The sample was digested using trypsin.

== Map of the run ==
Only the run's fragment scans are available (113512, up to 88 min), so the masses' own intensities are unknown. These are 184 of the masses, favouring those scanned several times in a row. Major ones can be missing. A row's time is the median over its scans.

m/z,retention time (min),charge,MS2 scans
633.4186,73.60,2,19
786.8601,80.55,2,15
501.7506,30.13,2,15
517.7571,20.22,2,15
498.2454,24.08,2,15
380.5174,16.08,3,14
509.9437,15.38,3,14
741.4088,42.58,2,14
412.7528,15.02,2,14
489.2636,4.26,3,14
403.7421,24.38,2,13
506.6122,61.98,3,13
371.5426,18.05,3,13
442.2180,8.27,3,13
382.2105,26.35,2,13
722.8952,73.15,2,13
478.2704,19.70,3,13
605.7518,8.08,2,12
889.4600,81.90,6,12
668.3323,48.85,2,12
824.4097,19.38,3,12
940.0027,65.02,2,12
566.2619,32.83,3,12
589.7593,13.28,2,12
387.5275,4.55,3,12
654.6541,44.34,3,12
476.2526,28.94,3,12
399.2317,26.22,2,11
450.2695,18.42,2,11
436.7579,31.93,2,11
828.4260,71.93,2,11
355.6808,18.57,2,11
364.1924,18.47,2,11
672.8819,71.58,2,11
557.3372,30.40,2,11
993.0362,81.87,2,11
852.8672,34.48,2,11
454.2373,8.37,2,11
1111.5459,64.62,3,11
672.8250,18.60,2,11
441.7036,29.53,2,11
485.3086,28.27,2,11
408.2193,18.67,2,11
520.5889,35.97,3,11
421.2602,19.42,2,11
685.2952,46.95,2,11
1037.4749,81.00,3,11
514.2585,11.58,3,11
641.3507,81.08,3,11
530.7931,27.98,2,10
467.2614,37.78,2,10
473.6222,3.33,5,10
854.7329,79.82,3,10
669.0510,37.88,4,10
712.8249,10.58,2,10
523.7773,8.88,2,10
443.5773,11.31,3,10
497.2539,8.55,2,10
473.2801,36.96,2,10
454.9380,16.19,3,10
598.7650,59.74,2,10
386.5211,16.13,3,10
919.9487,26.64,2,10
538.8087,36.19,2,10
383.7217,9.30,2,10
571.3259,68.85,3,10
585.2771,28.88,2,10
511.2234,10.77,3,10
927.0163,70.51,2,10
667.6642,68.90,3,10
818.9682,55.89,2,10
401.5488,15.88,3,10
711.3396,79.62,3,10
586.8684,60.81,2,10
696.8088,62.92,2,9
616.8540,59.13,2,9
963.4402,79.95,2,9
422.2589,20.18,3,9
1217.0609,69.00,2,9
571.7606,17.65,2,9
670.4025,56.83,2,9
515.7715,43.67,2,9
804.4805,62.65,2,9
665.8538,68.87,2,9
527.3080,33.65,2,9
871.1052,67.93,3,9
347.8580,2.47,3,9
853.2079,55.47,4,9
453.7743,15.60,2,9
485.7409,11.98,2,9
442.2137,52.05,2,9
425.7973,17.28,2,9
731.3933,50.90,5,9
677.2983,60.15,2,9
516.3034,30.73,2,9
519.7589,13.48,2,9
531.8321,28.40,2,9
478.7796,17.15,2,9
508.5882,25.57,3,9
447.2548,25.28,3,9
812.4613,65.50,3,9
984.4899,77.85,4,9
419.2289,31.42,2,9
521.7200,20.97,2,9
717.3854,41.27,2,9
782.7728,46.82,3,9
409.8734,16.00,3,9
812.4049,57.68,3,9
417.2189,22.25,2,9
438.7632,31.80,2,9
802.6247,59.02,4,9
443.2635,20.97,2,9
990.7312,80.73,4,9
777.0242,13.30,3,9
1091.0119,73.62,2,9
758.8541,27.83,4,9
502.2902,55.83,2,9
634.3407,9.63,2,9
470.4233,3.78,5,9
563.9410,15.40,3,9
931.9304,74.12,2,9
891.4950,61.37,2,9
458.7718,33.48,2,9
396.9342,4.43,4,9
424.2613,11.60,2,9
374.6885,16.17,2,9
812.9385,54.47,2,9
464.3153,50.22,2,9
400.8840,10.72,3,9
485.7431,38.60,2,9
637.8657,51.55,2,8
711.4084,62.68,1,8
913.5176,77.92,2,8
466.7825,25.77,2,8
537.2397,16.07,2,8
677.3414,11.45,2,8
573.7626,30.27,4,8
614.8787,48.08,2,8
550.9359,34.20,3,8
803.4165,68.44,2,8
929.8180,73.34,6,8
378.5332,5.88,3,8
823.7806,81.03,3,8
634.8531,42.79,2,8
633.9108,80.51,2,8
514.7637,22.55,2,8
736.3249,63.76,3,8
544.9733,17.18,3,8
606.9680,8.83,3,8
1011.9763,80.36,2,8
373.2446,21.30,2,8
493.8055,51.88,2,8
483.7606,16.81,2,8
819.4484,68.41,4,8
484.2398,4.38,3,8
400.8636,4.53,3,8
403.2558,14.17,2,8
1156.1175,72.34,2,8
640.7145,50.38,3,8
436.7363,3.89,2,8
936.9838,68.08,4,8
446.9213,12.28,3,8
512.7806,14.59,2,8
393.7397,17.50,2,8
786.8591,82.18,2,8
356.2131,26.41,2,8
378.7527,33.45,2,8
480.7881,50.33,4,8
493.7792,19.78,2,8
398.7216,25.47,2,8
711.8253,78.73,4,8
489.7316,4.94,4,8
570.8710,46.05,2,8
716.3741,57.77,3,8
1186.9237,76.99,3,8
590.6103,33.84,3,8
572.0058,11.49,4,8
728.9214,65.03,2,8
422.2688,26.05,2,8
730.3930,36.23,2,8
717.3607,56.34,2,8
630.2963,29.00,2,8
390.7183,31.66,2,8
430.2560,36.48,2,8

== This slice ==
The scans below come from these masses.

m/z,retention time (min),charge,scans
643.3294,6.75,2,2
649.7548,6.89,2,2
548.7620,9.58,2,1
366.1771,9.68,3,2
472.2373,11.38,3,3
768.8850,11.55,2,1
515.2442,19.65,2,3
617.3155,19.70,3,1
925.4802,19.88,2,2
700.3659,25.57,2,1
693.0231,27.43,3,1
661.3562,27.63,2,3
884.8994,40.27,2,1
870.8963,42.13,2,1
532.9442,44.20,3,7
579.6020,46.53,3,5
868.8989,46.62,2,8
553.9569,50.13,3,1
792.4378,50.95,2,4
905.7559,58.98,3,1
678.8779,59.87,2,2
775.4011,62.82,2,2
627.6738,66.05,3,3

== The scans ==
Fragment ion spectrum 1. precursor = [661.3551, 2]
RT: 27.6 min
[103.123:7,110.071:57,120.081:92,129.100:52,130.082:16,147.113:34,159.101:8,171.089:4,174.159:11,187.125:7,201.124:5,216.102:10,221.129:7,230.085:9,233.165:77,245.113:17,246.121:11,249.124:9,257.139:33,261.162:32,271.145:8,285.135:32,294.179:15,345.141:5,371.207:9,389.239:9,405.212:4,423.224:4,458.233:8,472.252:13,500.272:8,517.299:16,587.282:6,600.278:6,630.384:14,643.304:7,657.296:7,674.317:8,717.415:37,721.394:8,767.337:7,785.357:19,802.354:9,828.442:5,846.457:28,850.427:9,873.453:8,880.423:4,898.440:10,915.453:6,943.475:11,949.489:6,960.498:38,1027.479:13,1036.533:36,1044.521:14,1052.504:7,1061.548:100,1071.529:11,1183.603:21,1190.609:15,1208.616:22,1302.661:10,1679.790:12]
Peak annotations:
imm. F 120.081
y1 147.113
SL internal 201.124
FT-CO internal 221.129
a2 233.165
FT internal 249.124
b2 261.162
TNE internal 345.141
y3 389.239
y4-NH3 500.272
y4 517.299
b5-H2O 587.282
y5 630.384
b6-H2O 674.317
y6 717.415
y7-H2O 828.442
y7 846.457
b8-H2O 915.453
y8-NH3 943.475
y8 960.498
y9 1061.548
y10-H2O 1190.609
y10 1208.616
Rank 1: IFTNESLQEIK - 0.99

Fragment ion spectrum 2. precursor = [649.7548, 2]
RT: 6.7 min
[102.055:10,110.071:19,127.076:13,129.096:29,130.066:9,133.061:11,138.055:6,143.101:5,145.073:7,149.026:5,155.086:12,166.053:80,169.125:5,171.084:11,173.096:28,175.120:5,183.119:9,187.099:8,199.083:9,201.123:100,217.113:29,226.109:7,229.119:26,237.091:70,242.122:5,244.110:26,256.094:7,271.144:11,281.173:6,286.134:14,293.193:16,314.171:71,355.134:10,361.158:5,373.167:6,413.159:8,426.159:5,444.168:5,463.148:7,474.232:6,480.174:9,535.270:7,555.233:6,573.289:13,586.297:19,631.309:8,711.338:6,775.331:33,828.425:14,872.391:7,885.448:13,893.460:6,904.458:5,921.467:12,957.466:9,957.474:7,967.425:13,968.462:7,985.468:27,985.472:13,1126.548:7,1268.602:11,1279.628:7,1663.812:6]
Peak annotations:
imm. E 102.055
y1 166.053
a2 201.123
b2 229.119
y2 237.091
b3 286.134
b4 373.167
y4-NH3 463.148
y4 480.174
Rank 1: DIGSESTEDQAM(ox) - 0.99

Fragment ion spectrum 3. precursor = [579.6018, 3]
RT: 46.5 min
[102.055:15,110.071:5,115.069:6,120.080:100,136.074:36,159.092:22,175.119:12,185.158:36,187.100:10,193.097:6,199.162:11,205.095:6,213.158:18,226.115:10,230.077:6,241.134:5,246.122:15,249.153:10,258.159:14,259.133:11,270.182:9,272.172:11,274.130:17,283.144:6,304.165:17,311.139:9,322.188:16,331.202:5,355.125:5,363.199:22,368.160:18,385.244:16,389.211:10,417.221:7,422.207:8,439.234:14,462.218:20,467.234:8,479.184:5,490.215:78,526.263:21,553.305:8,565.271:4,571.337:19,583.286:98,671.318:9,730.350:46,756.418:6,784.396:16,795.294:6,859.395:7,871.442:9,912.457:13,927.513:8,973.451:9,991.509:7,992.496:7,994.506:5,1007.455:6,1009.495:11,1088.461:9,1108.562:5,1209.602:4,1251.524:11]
Peak annotations:
imm. E 102.055
imm. F 120.080
imm. Y 136.074
imm. W 159.092
y1 175.119
FG internal 205.095
b2 213.158
DN internal 230.077
y2-H2O 258.159
y5-H2O^2 283.144
y3 363.199
FGY internal 368.160
y4 526.263
y5-H2O 565.271
y5 583.286
y6 730.350
y7 859.395
y8 973.451
b8 1007.455
y9 1088.461
y10 1251.524
Rank 1: LVSWYDNEFGYSTR - 0.99

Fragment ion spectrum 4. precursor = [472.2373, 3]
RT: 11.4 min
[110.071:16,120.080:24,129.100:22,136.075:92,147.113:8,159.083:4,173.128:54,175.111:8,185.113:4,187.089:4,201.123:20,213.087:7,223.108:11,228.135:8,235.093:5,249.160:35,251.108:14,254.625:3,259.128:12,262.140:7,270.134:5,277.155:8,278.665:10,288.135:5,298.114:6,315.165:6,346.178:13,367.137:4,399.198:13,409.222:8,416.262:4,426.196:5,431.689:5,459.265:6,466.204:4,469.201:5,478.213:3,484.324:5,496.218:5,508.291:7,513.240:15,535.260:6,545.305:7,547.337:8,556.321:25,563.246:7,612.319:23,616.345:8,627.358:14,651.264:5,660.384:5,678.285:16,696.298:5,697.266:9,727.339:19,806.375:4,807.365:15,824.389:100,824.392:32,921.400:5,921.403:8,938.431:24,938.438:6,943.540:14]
Peak annotations:
imm. H 110.071
y1-H2O 129.100
imm. Y 136.075
y1 147.113
SL-CO internal 173.128
SL internal 201.123
PD internal 213.087
LN internal 228.135
a2 249.160
y2 262.140
b2 277.155
SLN internal 315.165
b3-H2O 346.178
NHD internal 367.137
y3 399.198
NPDV internal 426.196
b4-H2O 459.265
DVNH internal 466.204
y4-NH3 496.218
y4 513.240
PDVNHD internal 678.285
y6 727.339
y7-H2O 806.375
y7-NH3 807.365
y7 824.389
y8-NH3 921.403
y8 938.431
Rank 1: IYSLNPDVNHDK - 0.99

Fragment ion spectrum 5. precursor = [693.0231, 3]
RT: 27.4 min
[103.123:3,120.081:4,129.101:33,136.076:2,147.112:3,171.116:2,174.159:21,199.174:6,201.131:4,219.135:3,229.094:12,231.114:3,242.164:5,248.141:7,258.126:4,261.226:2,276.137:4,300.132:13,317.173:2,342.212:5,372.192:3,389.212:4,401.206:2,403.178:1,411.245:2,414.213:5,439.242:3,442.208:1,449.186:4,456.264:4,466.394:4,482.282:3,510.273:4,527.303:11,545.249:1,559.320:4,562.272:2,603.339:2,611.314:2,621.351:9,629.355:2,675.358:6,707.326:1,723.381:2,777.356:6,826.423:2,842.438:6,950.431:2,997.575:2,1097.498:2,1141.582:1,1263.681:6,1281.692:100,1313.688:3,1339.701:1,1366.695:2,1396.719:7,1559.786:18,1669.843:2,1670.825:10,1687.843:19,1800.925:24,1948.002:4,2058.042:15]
Peak annotations:
imm. F 120.081
imm. Y 136.076
a2 248.141
b2-H2O 258.126
b2 276.137
b3-NH3 372.192
y5 559.320
b6-H2O 777.356
y8 842.438
y12-H2O 1263.681
y12 1281.692
y13 1396.719
y14 1559.786
y15-H2O 1669.843
y15-NH3 1670.825
y15 1687.843
y16 1800.925
y17 1948.002
Rank 1: QFLQYDPSVRPGEPTVSR with an M+1 precursor - 0.90

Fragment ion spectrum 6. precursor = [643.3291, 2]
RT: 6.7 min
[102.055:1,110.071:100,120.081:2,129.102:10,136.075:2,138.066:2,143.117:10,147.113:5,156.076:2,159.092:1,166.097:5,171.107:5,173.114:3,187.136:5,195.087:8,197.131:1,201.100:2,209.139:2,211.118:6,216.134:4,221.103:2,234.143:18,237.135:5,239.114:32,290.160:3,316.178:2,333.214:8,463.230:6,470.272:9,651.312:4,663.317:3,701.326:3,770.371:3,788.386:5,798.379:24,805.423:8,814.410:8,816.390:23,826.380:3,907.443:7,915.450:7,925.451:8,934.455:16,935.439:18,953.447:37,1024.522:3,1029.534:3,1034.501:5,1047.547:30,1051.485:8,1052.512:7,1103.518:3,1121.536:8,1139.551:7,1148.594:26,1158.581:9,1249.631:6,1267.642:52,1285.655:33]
Peak annotations:
imm. E 102.055
imm. H 110.071
imm. F 120.081
y1-H2O 129.102
y1 147.113
HV-CO internal 209.139
a2 211.118
y2-H2O 216.134
b2-H2O 221.103
y2 234.143
HV internal 237.135
b2 239.114
y3 333.214
b4-H2O 463.230
y4 470.272
b6-H2O 651.312
y7-NH3 788.386
b7-H2O 798.379
y7 805.423
b7 816.390
a8 925.451
y8 934.455
b8-H2O 935.439
b8 953.447
a9 1024.522
y9-H2O 1029.534
b9-H2O 1034.501
y9 1047.547
b9 1052.512
b10-H2O 1121.536
b10 1139.551
y10 1148.594
parent 1285.655
Rank 1: HTIESTFHVSK - 0.99

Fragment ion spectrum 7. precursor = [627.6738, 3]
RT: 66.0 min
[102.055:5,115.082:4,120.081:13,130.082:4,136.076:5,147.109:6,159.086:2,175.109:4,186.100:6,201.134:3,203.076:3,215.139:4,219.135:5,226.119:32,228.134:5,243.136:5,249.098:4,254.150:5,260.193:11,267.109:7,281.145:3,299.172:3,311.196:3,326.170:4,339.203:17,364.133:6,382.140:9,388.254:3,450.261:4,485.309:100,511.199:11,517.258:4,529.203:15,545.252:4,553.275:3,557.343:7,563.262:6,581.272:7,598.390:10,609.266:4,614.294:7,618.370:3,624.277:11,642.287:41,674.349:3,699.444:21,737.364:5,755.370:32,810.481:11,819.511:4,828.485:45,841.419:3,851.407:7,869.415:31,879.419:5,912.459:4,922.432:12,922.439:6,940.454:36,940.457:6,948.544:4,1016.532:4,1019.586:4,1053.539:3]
Peak annotations:
a1 102.055
imm. F 120.081
y2 260.193
NAI internal 299.172
IPQ internal 339.203
y3 388.254
y4 485.309
y5 598.390
y6 699.444
y7-H2O 810.481
y7 828.485
Rank 1: ESEFLFNAIETIPQIK with an M+2 precursor - 0.70 / something else - 0.30

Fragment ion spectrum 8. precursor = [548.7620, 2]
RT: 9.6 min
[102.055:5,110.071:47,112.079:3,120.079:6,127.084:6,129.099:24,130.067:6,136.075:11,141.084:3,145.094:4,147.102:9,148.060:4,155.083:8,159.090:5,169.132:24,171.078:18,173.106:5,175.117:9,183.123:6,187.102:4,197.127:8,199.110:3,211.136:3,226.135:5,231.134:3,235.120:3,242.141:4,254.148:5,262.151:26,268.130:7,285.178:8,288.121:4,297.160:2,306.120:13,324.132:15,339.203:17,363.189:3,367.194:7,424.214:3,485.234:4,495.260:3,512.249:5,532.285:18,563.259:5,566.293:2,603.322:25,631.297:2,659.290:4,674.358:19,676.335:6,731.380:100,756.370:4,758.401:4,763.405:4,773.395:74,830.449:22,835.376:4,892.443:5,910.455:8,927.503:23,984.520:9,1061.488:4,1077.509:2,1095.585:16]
Peak annotations:
imm. E 102.055
imm. H 110.071
imm. W 159.090
y1 175.117
y2 262.151
b3-H2O 306.120
b3 324.132
PLWD internal 512.249
y4 563.259
y6-NH3 756.370
y6 773.395
b7 835.376
y7-H2O 892.443
y7 910.455
Rank 1: GEHPLWDSR - 0.99

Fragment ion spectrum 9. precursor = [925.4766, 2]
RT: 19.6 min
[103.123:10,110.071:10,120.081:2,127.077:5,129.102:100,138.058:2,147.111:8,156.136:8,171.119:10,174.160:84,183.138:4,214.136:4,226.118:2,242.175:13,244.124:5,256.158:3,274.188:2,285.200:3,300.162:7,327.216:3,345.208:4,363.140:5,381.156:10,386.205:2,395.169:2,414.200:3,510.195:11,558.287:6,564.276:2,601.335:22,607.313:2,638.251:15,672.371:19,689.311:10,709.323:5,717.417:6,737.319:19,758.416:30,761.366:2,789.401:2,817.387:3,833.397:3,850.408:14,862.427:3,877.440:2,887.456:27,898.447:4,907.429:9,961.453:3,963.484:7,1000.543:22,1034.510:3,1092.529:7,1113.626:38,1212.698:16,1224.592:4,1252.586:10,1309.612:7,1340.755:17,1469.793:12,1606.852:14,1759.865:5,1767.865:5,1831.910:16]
Peak annotations:
imm. H 110.071
y2 274.188
b3-H2O 363.140
b3 381.156
HEQ internal 395.169
b4 510.195
b5 638.251
a6 709.323
b6 737.319
y7 758.416
b7 850.408
y8 887.456
b8 963.484
y9 1000.543
b9 1092.529
y10 1113.626
y11 1212.698
y12 1340.755
y13 1469.793
y14 1606.852
Rank 1: NEHEQVLIEPSVNSVR - 0.99

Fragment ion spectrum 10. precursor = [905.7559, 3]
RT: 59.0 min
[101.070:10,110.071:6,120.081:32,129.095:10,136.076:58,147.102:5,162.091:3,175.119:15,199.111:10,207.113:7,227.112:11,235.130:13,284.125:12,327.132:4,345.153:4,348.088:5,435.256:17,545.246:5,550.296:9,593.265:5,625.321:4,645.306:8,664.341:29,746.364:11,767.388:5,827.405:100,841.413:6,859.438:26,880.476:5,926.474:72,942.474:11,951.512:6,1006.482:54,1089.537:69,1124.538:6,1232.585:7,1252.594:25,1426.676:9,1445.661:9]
Peak annotations:
imm. Q 101.070
imm. H 110.071
imm. F 120.081
imm. Y 136.076
y1 175.119
a2 207.113
PEG internal 284.125
YY internal 327.132
b3-H2O 345.153
y4 550.296
b11^2 645.306
y5 664.341
b6 746.364
y6 827.405
b7 859.438
y7 926.474
b8 1006.482
y8 1089.537
b10 1232.585
y9 1252.594
y11 1426.676
b13-H2O 1445.661
Rank 1: FSQVFHLM(ox)PEGSSYYVYNDIFR - 0.99

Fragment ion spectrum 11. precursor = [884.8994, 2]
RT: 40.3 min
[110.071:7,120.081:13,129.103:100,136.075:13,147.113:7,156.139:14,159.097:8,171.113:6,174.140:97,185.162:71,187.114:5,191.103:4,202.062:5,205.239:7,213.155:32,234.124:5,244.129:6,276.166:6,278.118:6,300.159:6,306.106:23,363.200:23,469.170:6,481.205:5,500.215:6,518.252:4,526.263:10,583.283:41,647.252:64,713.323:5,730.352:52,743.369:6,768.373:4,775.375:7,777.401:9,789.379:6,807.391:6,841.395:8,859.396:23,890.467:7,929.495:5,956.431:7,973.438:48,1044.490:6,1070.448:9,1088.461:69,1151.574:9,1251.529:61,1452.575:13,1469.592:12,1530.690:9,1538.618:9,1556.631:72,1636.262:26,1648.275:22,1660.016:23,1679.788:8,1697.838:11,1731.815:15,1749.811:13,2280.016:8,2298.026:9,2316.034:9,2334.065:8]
Relative to scan 3, this peptide measures about 32.00 Da heavier. The peaks in common include scan 3's y3, y4, y5, y6, y7, y8, y9 and y10.
Peak annotations:
imm. F 120.081
imm. Y 136.075
a2 185.162
y2 276.166
SW(diox) internal 306.106
y3 363.200
SW(diox)Y internal 469.170
y4 526.263
y5 583.283
y6-NH3 713.323
y6 730.352
y7-H2O 841.395
y7 859.396
y8 973.438
y9-H2O 1070.448
y9 1088.461
y10 1251.529
y11-NH3 1452.575
y11 1469.592
y12-H2O 1538.618
y12 1556.631
Rank 1: LVSW(diox)YDNEFGYSTR - 0.90

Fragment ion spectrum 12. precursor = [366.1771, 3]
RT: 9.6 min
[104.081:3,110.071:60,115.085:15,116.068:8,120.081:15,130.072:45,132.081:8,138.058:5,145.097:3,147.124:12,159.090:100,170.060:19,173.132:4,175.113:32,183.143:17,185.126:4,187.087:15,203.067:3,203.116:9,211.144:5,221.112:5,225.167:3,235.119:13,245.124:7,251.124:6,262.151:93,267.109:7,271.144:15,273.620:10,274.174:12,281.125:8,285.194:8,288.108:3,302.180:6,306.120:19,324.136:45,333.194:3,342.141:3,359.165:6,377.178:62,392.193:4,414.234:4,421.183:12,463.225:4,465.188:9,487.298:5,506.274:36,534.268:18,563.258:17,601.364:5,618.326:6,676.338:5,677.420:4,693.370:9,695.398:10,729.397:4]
Peak annotations:
imm. H 110.071
imm. W 159.090
DS internal 203.067
PL internal 211.144
HP internal 235.119
y2-NH3 245.124
y2 262.151
EH internal 267.109
y4-NH3^2 273.620
b3-H2O 306.120
y3-H2O 359.165
y3 377.178
b4 421.183
a5 506.274
b5 534.268
y4 563.258
y5 676.338
Rank 1: GEHPLWDSR - 0.99

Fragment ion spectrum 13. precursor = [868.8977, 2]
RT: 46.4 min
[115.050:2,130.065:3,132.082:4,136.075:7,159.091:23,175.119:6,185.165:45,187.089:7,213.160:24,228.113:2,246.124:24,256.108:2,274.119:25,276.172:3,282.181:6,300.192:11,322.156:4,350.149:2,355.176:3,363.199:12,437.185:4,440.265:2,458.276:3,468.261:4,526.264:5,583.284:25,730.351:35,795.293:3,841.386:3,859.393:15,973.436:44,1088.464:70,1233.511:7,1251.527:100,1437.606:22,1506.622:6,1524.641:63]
The same neutral mass as scan 3, in a different charge state and at about the same time. Recurring here: scan 3's y3, y4, y5, y6, y7, y8, y9 and y10.
Peak annotations:
imm. Y 136.075
imm. W 159.091
y1 175.119
a2 185.165
b2 213.160
SW-CO internal 246.124
SW-H2O internal 256.108
SW internal 274.119
b3-H2O 282.181
b3 300.192
WY-CO internal 322.156
WY internal 350.149
y3 363.199
SWY internal 437.185
b4-H2O 468.261
y4 526.264
y5 583.284
y6 730.351
y7-H2O 841.386
y7 859.393
y8 973.436
y9 1088.464
y10-H2O 1233.511
y10 1251.527
y11 1437.606
y12-H2O 1506.622
y12 1524.641
Rank 1: LVSWYDNEFGYSTR - 0.99

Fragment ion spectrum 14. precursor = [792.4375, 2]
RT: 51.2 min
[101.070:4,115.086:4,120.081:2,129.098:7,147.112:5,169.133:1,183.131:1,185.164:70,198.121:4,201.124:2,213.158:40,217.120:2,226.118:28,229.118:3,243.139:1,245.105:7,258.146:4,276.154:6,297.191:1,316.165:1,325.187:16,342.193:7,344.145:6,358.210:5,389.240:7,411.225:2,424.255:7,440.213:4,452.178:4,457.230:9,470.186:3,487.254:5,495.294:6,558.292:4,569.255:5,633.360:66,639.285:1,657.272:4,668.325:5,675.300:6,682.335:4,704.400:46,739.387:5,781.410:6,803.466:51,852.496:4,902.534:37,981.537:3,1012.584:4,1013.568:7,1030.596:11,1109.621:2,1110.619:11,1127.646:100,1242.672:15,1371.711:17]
Peak annotations:
imm. Q 101.070
imm. F 120.081
y1 147.112
a2 185.164
PQ-CO internal 198.121
VE-CO internal 201.124
b2 213.158
PQ internal 226.118
VE internal 229.118
y2-H2O 258.146
y2 276.154
APF internal 316.165
PQV internal 325.187
VED internal 344.145
PFL internal 358.210
y3 389.240
PQVV internal 424.255
DPQV internal 440.213
b4 457.230
EDPQ internal 470.186
PFLE internal 487.254
PQVVA internal 495.294
y5 633.360
b6 682.335
y6 704.400
b7 781.410
y7 803.466
y8 902.534
y9-H2O 1012.584
y9-NH3 1013.568
y9 1030.596
y10-H2O 1109.621
y10-NH3 1110.619
y10 1127.646
y11 1242.672
y12 1371.711
Rank 1: LVEDPQVVAPFLEK - 0.99

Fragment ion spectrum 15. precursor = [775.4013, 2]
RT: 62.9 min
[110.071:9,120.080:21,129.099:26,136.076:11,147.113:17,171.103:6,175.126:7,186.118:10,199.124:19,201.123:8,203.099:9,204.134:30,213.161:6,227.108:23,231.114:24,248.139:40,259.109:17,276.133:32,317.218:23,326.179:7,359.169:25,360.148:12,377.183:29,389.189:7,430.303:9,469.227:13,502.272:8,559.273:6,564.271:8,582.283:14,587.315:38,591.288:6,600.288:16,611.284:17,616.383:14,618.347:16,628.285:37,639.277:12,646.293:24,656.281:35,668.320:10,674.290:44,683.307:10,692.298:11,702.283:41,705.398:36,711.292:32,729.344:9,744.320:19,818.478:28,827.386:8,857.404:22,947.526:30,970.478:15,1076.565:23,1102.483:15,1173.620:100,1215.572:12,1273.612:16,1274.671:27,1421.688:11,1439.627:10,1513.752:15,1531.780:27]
Peak annotations:
imm. F 120.080
y1 147.113
IS internal 201.123
y2 204.134
a2 248.139
b2-NH3 259.109
b2 276.133
y3 317.218
b3-H2O 359.169
b3 377.183
y4 430.303
PEEI internal 469.227
y11^2 587.315
y7 705.398
y8 818.478
b7-H2O 827.386
y9 947.526
y10 1076.565
b10-H2O 1102.483
y11 1173.620
b11-H2O 1215.572
y12 1274.671
Rank 1: QFTPEEISGMILGK - 0.99

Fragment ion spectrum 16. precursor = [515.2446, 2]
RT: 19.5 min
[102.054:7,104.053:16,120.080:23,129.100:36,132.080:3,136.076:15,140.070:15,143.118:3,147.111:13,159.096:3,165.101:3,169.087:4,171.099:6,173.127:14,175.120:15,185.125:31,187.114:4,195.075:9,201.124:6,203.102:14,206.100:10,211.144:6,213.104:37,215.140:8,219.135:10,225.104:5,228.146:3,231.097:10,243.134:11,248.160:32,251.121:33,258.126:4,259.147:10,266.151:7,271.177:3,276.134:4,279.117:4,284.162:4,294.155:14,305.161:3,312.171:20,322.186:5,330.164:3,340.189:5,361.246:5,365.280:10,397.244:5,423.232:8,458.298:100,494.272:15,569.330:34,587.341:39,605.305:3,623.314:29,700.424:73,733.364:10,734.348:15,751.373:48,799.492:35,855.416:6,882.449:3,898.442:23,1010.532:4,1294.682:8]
Peak annotations:
imm. E 102.054
imm. M 104.053
imm. F 120.080
y1 175.120
a2 251.121
b2 279.117
y2-NH3 305.161
y2 322.186
y3 423.232
y4 494.272
y5-H2O 605.305
y5 623.314
y6-H2O 733.364
y6-NH3 734.348
y6 751.373
y7 898.442
Rank 1: MFQEATFR - 0.99

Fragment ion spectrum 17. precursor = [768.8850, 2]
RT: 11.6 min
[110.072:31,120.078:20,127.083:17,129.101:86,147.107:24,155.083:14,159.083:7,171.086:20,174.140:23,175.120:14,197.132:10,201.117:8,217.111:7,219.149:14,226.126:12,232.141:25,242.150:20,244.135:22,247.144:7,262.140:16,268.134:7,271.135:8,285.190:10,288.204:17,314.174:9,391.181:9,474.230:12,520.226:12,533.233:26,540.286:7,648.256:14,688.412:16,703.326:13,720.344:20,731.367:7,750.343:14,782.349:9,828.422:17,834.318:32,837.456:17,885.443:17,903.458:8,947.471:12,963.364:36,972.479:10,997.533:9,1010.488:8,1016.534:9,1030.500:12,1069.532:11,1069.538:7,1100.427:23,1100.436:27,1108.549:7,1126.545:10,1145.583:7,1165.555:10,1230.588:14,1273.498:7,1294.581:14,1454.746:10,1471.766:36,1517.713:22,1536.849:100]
Peak annotations:
y1-H2O 129.101
y2 262.140
y3 391.181
y8^2 474.230
y4 520.226
y6-NH3 703.326
y6 720.344
b8-H2O 885.443
b8 903.458
y8 947.471
b9 1016.534
y9-CH4SO 1030.500
b10 1145.583
y10 1165.555
y11-CH4SO 1230.588
y11 1294.581
Rank 1: KLEAM(ox)NISIEEDK with an M+1 precursor - 0.90

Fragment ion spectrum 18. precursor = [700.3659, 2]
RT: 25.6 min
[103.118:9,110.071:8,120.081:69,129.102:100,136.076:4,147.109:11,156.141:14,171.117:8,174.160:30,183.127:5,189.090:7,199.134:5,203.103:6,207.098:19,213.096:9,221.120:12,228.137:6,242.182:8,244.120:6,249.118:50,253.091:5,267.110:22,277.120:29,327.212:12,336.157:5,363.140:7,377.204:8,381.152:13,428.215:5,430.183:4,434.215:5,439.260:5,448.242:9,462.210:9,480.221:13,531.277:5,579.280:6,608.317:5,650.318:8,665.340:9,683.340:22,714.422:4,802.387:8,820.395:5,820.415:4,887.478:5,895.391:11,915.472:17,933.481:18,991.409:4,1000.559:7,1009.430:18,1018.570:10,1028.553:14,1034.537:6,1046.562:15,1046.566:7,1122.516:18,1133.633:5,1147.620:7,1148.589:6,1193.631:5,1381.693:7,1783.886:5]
Peak annotations:
imm. H 110.071
imm. F 120.081
y2-H2O 189.090
y2 207.098
b2 267.110
y3-H2O 336.157
b3-H2O 363.140
b3 381.152
b4-H2O 462.210
b4 480.221
b5 608.317
b7-H2O 802.387
b7 820.395
b8-H2O 915.472
b8 933.481
a9 1018.570
b9-H2O 1028.553
b9 1046.562
y10 1133.633
b10 1193.631
Rank 1: EHNVKPDILFTS - 0.99

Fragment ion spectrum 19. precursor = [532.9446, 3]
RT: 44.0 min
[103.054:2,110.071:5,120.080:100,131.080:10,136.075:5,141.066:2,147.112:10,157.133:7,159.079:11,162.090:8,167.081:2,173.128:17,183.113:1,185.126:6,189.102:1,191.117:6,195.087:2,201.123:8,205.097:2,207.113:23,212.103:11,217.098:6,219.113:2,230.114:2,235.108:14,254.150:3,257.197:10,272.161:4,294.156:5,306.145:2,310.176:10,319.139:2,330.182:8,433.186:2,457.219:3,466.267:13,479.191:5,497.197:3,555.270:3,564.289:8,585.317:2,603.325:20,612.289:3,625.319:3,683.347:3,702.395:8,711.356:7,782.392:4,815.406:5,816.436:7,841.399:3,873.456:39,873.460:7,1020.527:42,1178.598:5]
Peak annotations:
imm. H 110.071
imm. F 120.080
imm. Y 136.075
y1 147.112
SI-CO internal 173.128
SI-H2O internal 183.113
AF-CO internal 191.117
HG internal 195.087
SI internal 201.123
FG internal 205.097
a2 207.113
ASA-H2O internal 212.103
b2-H2O 217.098
AF internal 219.113
ASA internal 230.114
b2 235.108
SIA-H2O internal 254.150
SIA internal 272.161
VHG internal 294.156
SAF internal 306.145
y2 310.176
FGN internal 319.139
b3-H2O 330.182
HGVY internal 457.219
y4 466.267
y5 603.325
y12^2 625.319
y6 702.395
y7 816.436
y8 873.456
y9 1020.527
y11 1178.598
Rank 1: FSIASAFGNVHGVYK - 0.99

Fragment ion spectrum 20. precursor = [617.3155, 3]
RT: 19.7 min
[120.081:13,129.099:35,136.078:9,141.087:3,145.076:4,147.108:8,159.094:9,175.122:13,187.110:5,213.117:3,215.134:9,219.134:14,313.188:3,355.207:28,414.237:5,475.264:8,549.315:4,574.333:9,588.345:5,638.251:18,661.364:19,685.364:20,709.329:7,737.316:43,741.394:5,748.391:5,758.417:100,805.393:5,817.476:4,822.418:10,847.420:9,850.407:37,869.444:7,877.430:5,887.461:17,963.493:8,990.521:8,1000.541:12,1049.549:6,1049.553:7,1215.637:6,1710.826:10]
Same neutral mass as scan 9, in a different charge state and at about the same time. Shared peaks include scan 9's b5, b6, b7, b8, y7, y8 and y9.
Peak annotations:
y1 175.122
SV internal 187.110
y4 475.264
y5 574.333
b5 638.251
y6 661.364
a6 709.329
b6 737.316
y7-NH3 741.394
y7 758.417
a7 822.418
b7 850.407
y8-H2O 869.444
y8 887.461
b8 963.493
y9 1000.541
Rank 1: NEHEQVLIEPSVNSVR - 0.99

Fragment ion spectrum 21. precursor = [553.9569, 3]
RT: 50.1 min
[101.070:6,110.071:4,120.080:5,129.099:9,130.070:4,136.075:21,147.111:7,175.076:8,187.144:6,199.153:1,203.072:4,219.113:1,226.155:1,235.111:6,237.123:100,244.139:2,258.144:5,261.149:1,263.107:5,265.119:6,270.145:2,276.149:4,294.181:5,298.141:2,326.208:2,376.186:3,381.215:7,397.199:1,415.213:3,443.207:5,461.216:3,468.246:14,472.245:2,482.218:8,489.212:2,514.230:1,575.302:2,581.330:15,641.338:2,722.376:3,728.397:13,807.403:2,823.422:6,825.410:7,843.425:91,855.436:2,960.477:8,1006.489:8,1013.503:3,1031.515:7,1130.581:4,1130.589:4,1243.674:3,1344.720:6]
Peak annotations:
imm. H 110.071
imm. F 120.080
y2-NH3^2 130.070
y1 147.111
y2-H2O 258.144
b3-H2O 298.141
y5 575.302
y6 722.376
y7 823.422
y8 960.477
y9-H2O 1013.503
y9 1031.515
y10 1130.581
y11 1243.674
y12 1344.720
Rank 1: DSLTIVAHTFALDEK - 0.99
Looks chimeric with: TYDFLSSFK, 2+, precursor 554.27. Ions: b2 265.119, y2 294.181, y3 381.215, y4 468.246, y5 581.330, y6 728.397, y7 843.425, y8 1006.489

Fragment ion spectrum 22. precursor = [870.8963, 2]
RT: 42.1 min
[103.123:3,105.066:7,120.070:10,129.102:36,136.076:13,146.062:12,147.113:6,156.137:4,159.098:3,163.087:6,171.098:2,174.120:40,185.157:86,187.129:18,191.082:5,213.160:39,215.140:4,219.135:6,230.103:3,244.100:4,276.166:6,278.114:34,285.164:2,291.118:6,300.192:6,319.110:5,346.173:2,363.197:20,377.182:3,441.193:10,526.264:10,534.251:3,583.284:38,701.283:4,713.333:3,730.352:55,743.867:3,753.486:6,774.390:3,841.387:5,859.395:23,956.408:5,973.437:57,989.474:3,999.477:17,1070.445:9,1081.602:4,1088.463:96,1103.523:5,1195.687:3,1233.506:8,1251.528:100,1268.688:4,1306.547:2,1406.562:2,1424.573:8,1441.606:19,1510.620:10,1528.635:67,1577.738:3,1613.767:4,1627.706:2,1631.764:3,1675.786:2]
Relative to scan 3, the neutral mass is about 3.99 Da heavier. Recurring here: scan 3's y3, y4, y5, y6, y7, y8, y9 and y10.
Peak annotations:
imm. Y 136.076
b2 213.160
y2 276.166
SW(kyn) internal 278.114
b3 300.192
y3-NH3 346.173
y3 363.197
VSW(kyn) internal 377.182
y4 526.264
y5 583.284
y6 730.352
y7-H2O 841.387
y7 859.395
y8-NH3 956.408
y8 973.437
y9-H2O 1070.445
y9 1088.463
y10 1251.528
y11-NH3 1424.573
y11 1441.606
y12-H2O 1510.620
y12 1528.635
y13 1627.706
Rank 1: LVSW(kyn)YDNEFGYSTR - 0.90

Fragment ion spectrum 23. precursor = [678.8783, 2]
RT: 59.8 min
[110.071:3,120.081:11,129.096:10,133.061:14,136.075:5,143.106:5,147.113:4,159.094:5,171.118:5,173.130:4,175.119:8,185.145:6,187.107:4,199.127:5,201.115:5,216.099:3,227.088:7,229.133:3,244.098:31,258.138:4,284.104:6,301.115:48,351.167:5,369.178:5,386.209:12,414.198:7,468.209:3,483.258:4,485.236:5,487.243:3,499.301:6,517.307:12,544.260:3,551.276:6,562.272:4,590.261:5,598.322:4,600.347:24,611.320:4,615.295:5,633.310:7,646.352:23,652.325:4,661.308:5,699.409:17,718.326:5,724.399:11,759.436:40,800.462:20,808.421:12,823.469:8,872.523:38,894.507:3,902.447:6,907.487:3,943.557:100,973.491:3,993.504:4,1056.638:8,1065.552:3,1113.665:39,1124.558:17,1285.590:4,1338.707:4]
Peak annotations:
y1 175.119
a2 216.099
y2-NH3 229.133
b3 301.115
b4 414.198
b5-NH3 468.209
b5 485.236
y5-H2O 499.301
y5 517.307
b6 598.322
y6 646.352
y7 759.436
y8 872.523
y9 943.557
y10 1056.638
y11 1113.665
Rank 1: DQGIALLESAIAR - 0.99

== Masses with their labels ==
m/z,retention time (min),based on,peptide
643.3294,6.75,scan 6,HTIESTFHVSK
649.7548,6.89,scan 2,DIGSESTEDQAM(ox)
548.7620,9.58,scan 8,GEHPLWDSR
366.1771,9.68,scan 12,GEHPLWDSR
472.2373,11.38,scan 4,IYSLNPDVNHDK
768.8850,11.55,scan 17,KLEAM(ox)NISIEEDK with an M+1 precursor
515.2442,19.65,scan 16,MFQEATFR
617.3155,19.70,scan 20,NEHEQVLIEPSVNSVR
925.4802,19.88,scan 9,NEHEQVLIEPSVNSVR
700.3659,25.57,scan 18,EHNVKPDILFTS
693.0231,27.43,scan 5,QFLQYDPSVRPGEPTVSR with an M+1 precursor
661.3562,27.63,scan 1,IFTNESLQEIK
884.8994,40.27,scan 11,LVSW(diox)YDNEFGYSTR
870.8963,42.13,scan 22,LVSW(kyn)YDNEFGYSTR
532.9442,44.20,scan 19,FSIASAFGNVHGVYK
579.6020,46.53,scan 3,LVSWYDNEFGYSTR
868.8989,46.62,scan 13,LVSWYDNEFGYSTR
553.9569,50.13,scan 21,DSLTIVAHTFALDEK
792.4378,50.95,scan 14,LVEDPQVVAPFLEK
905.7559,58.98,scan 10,FSQVFHLM(ox)PEGSSYYVYNDIFR
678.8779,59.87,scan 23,DQGIALLESAIAR
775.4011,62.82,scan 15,QFTPEEISGMILGK
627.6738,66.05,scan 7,ESEFLFNAIETIPQIK with an M+2 precursor (uncertain)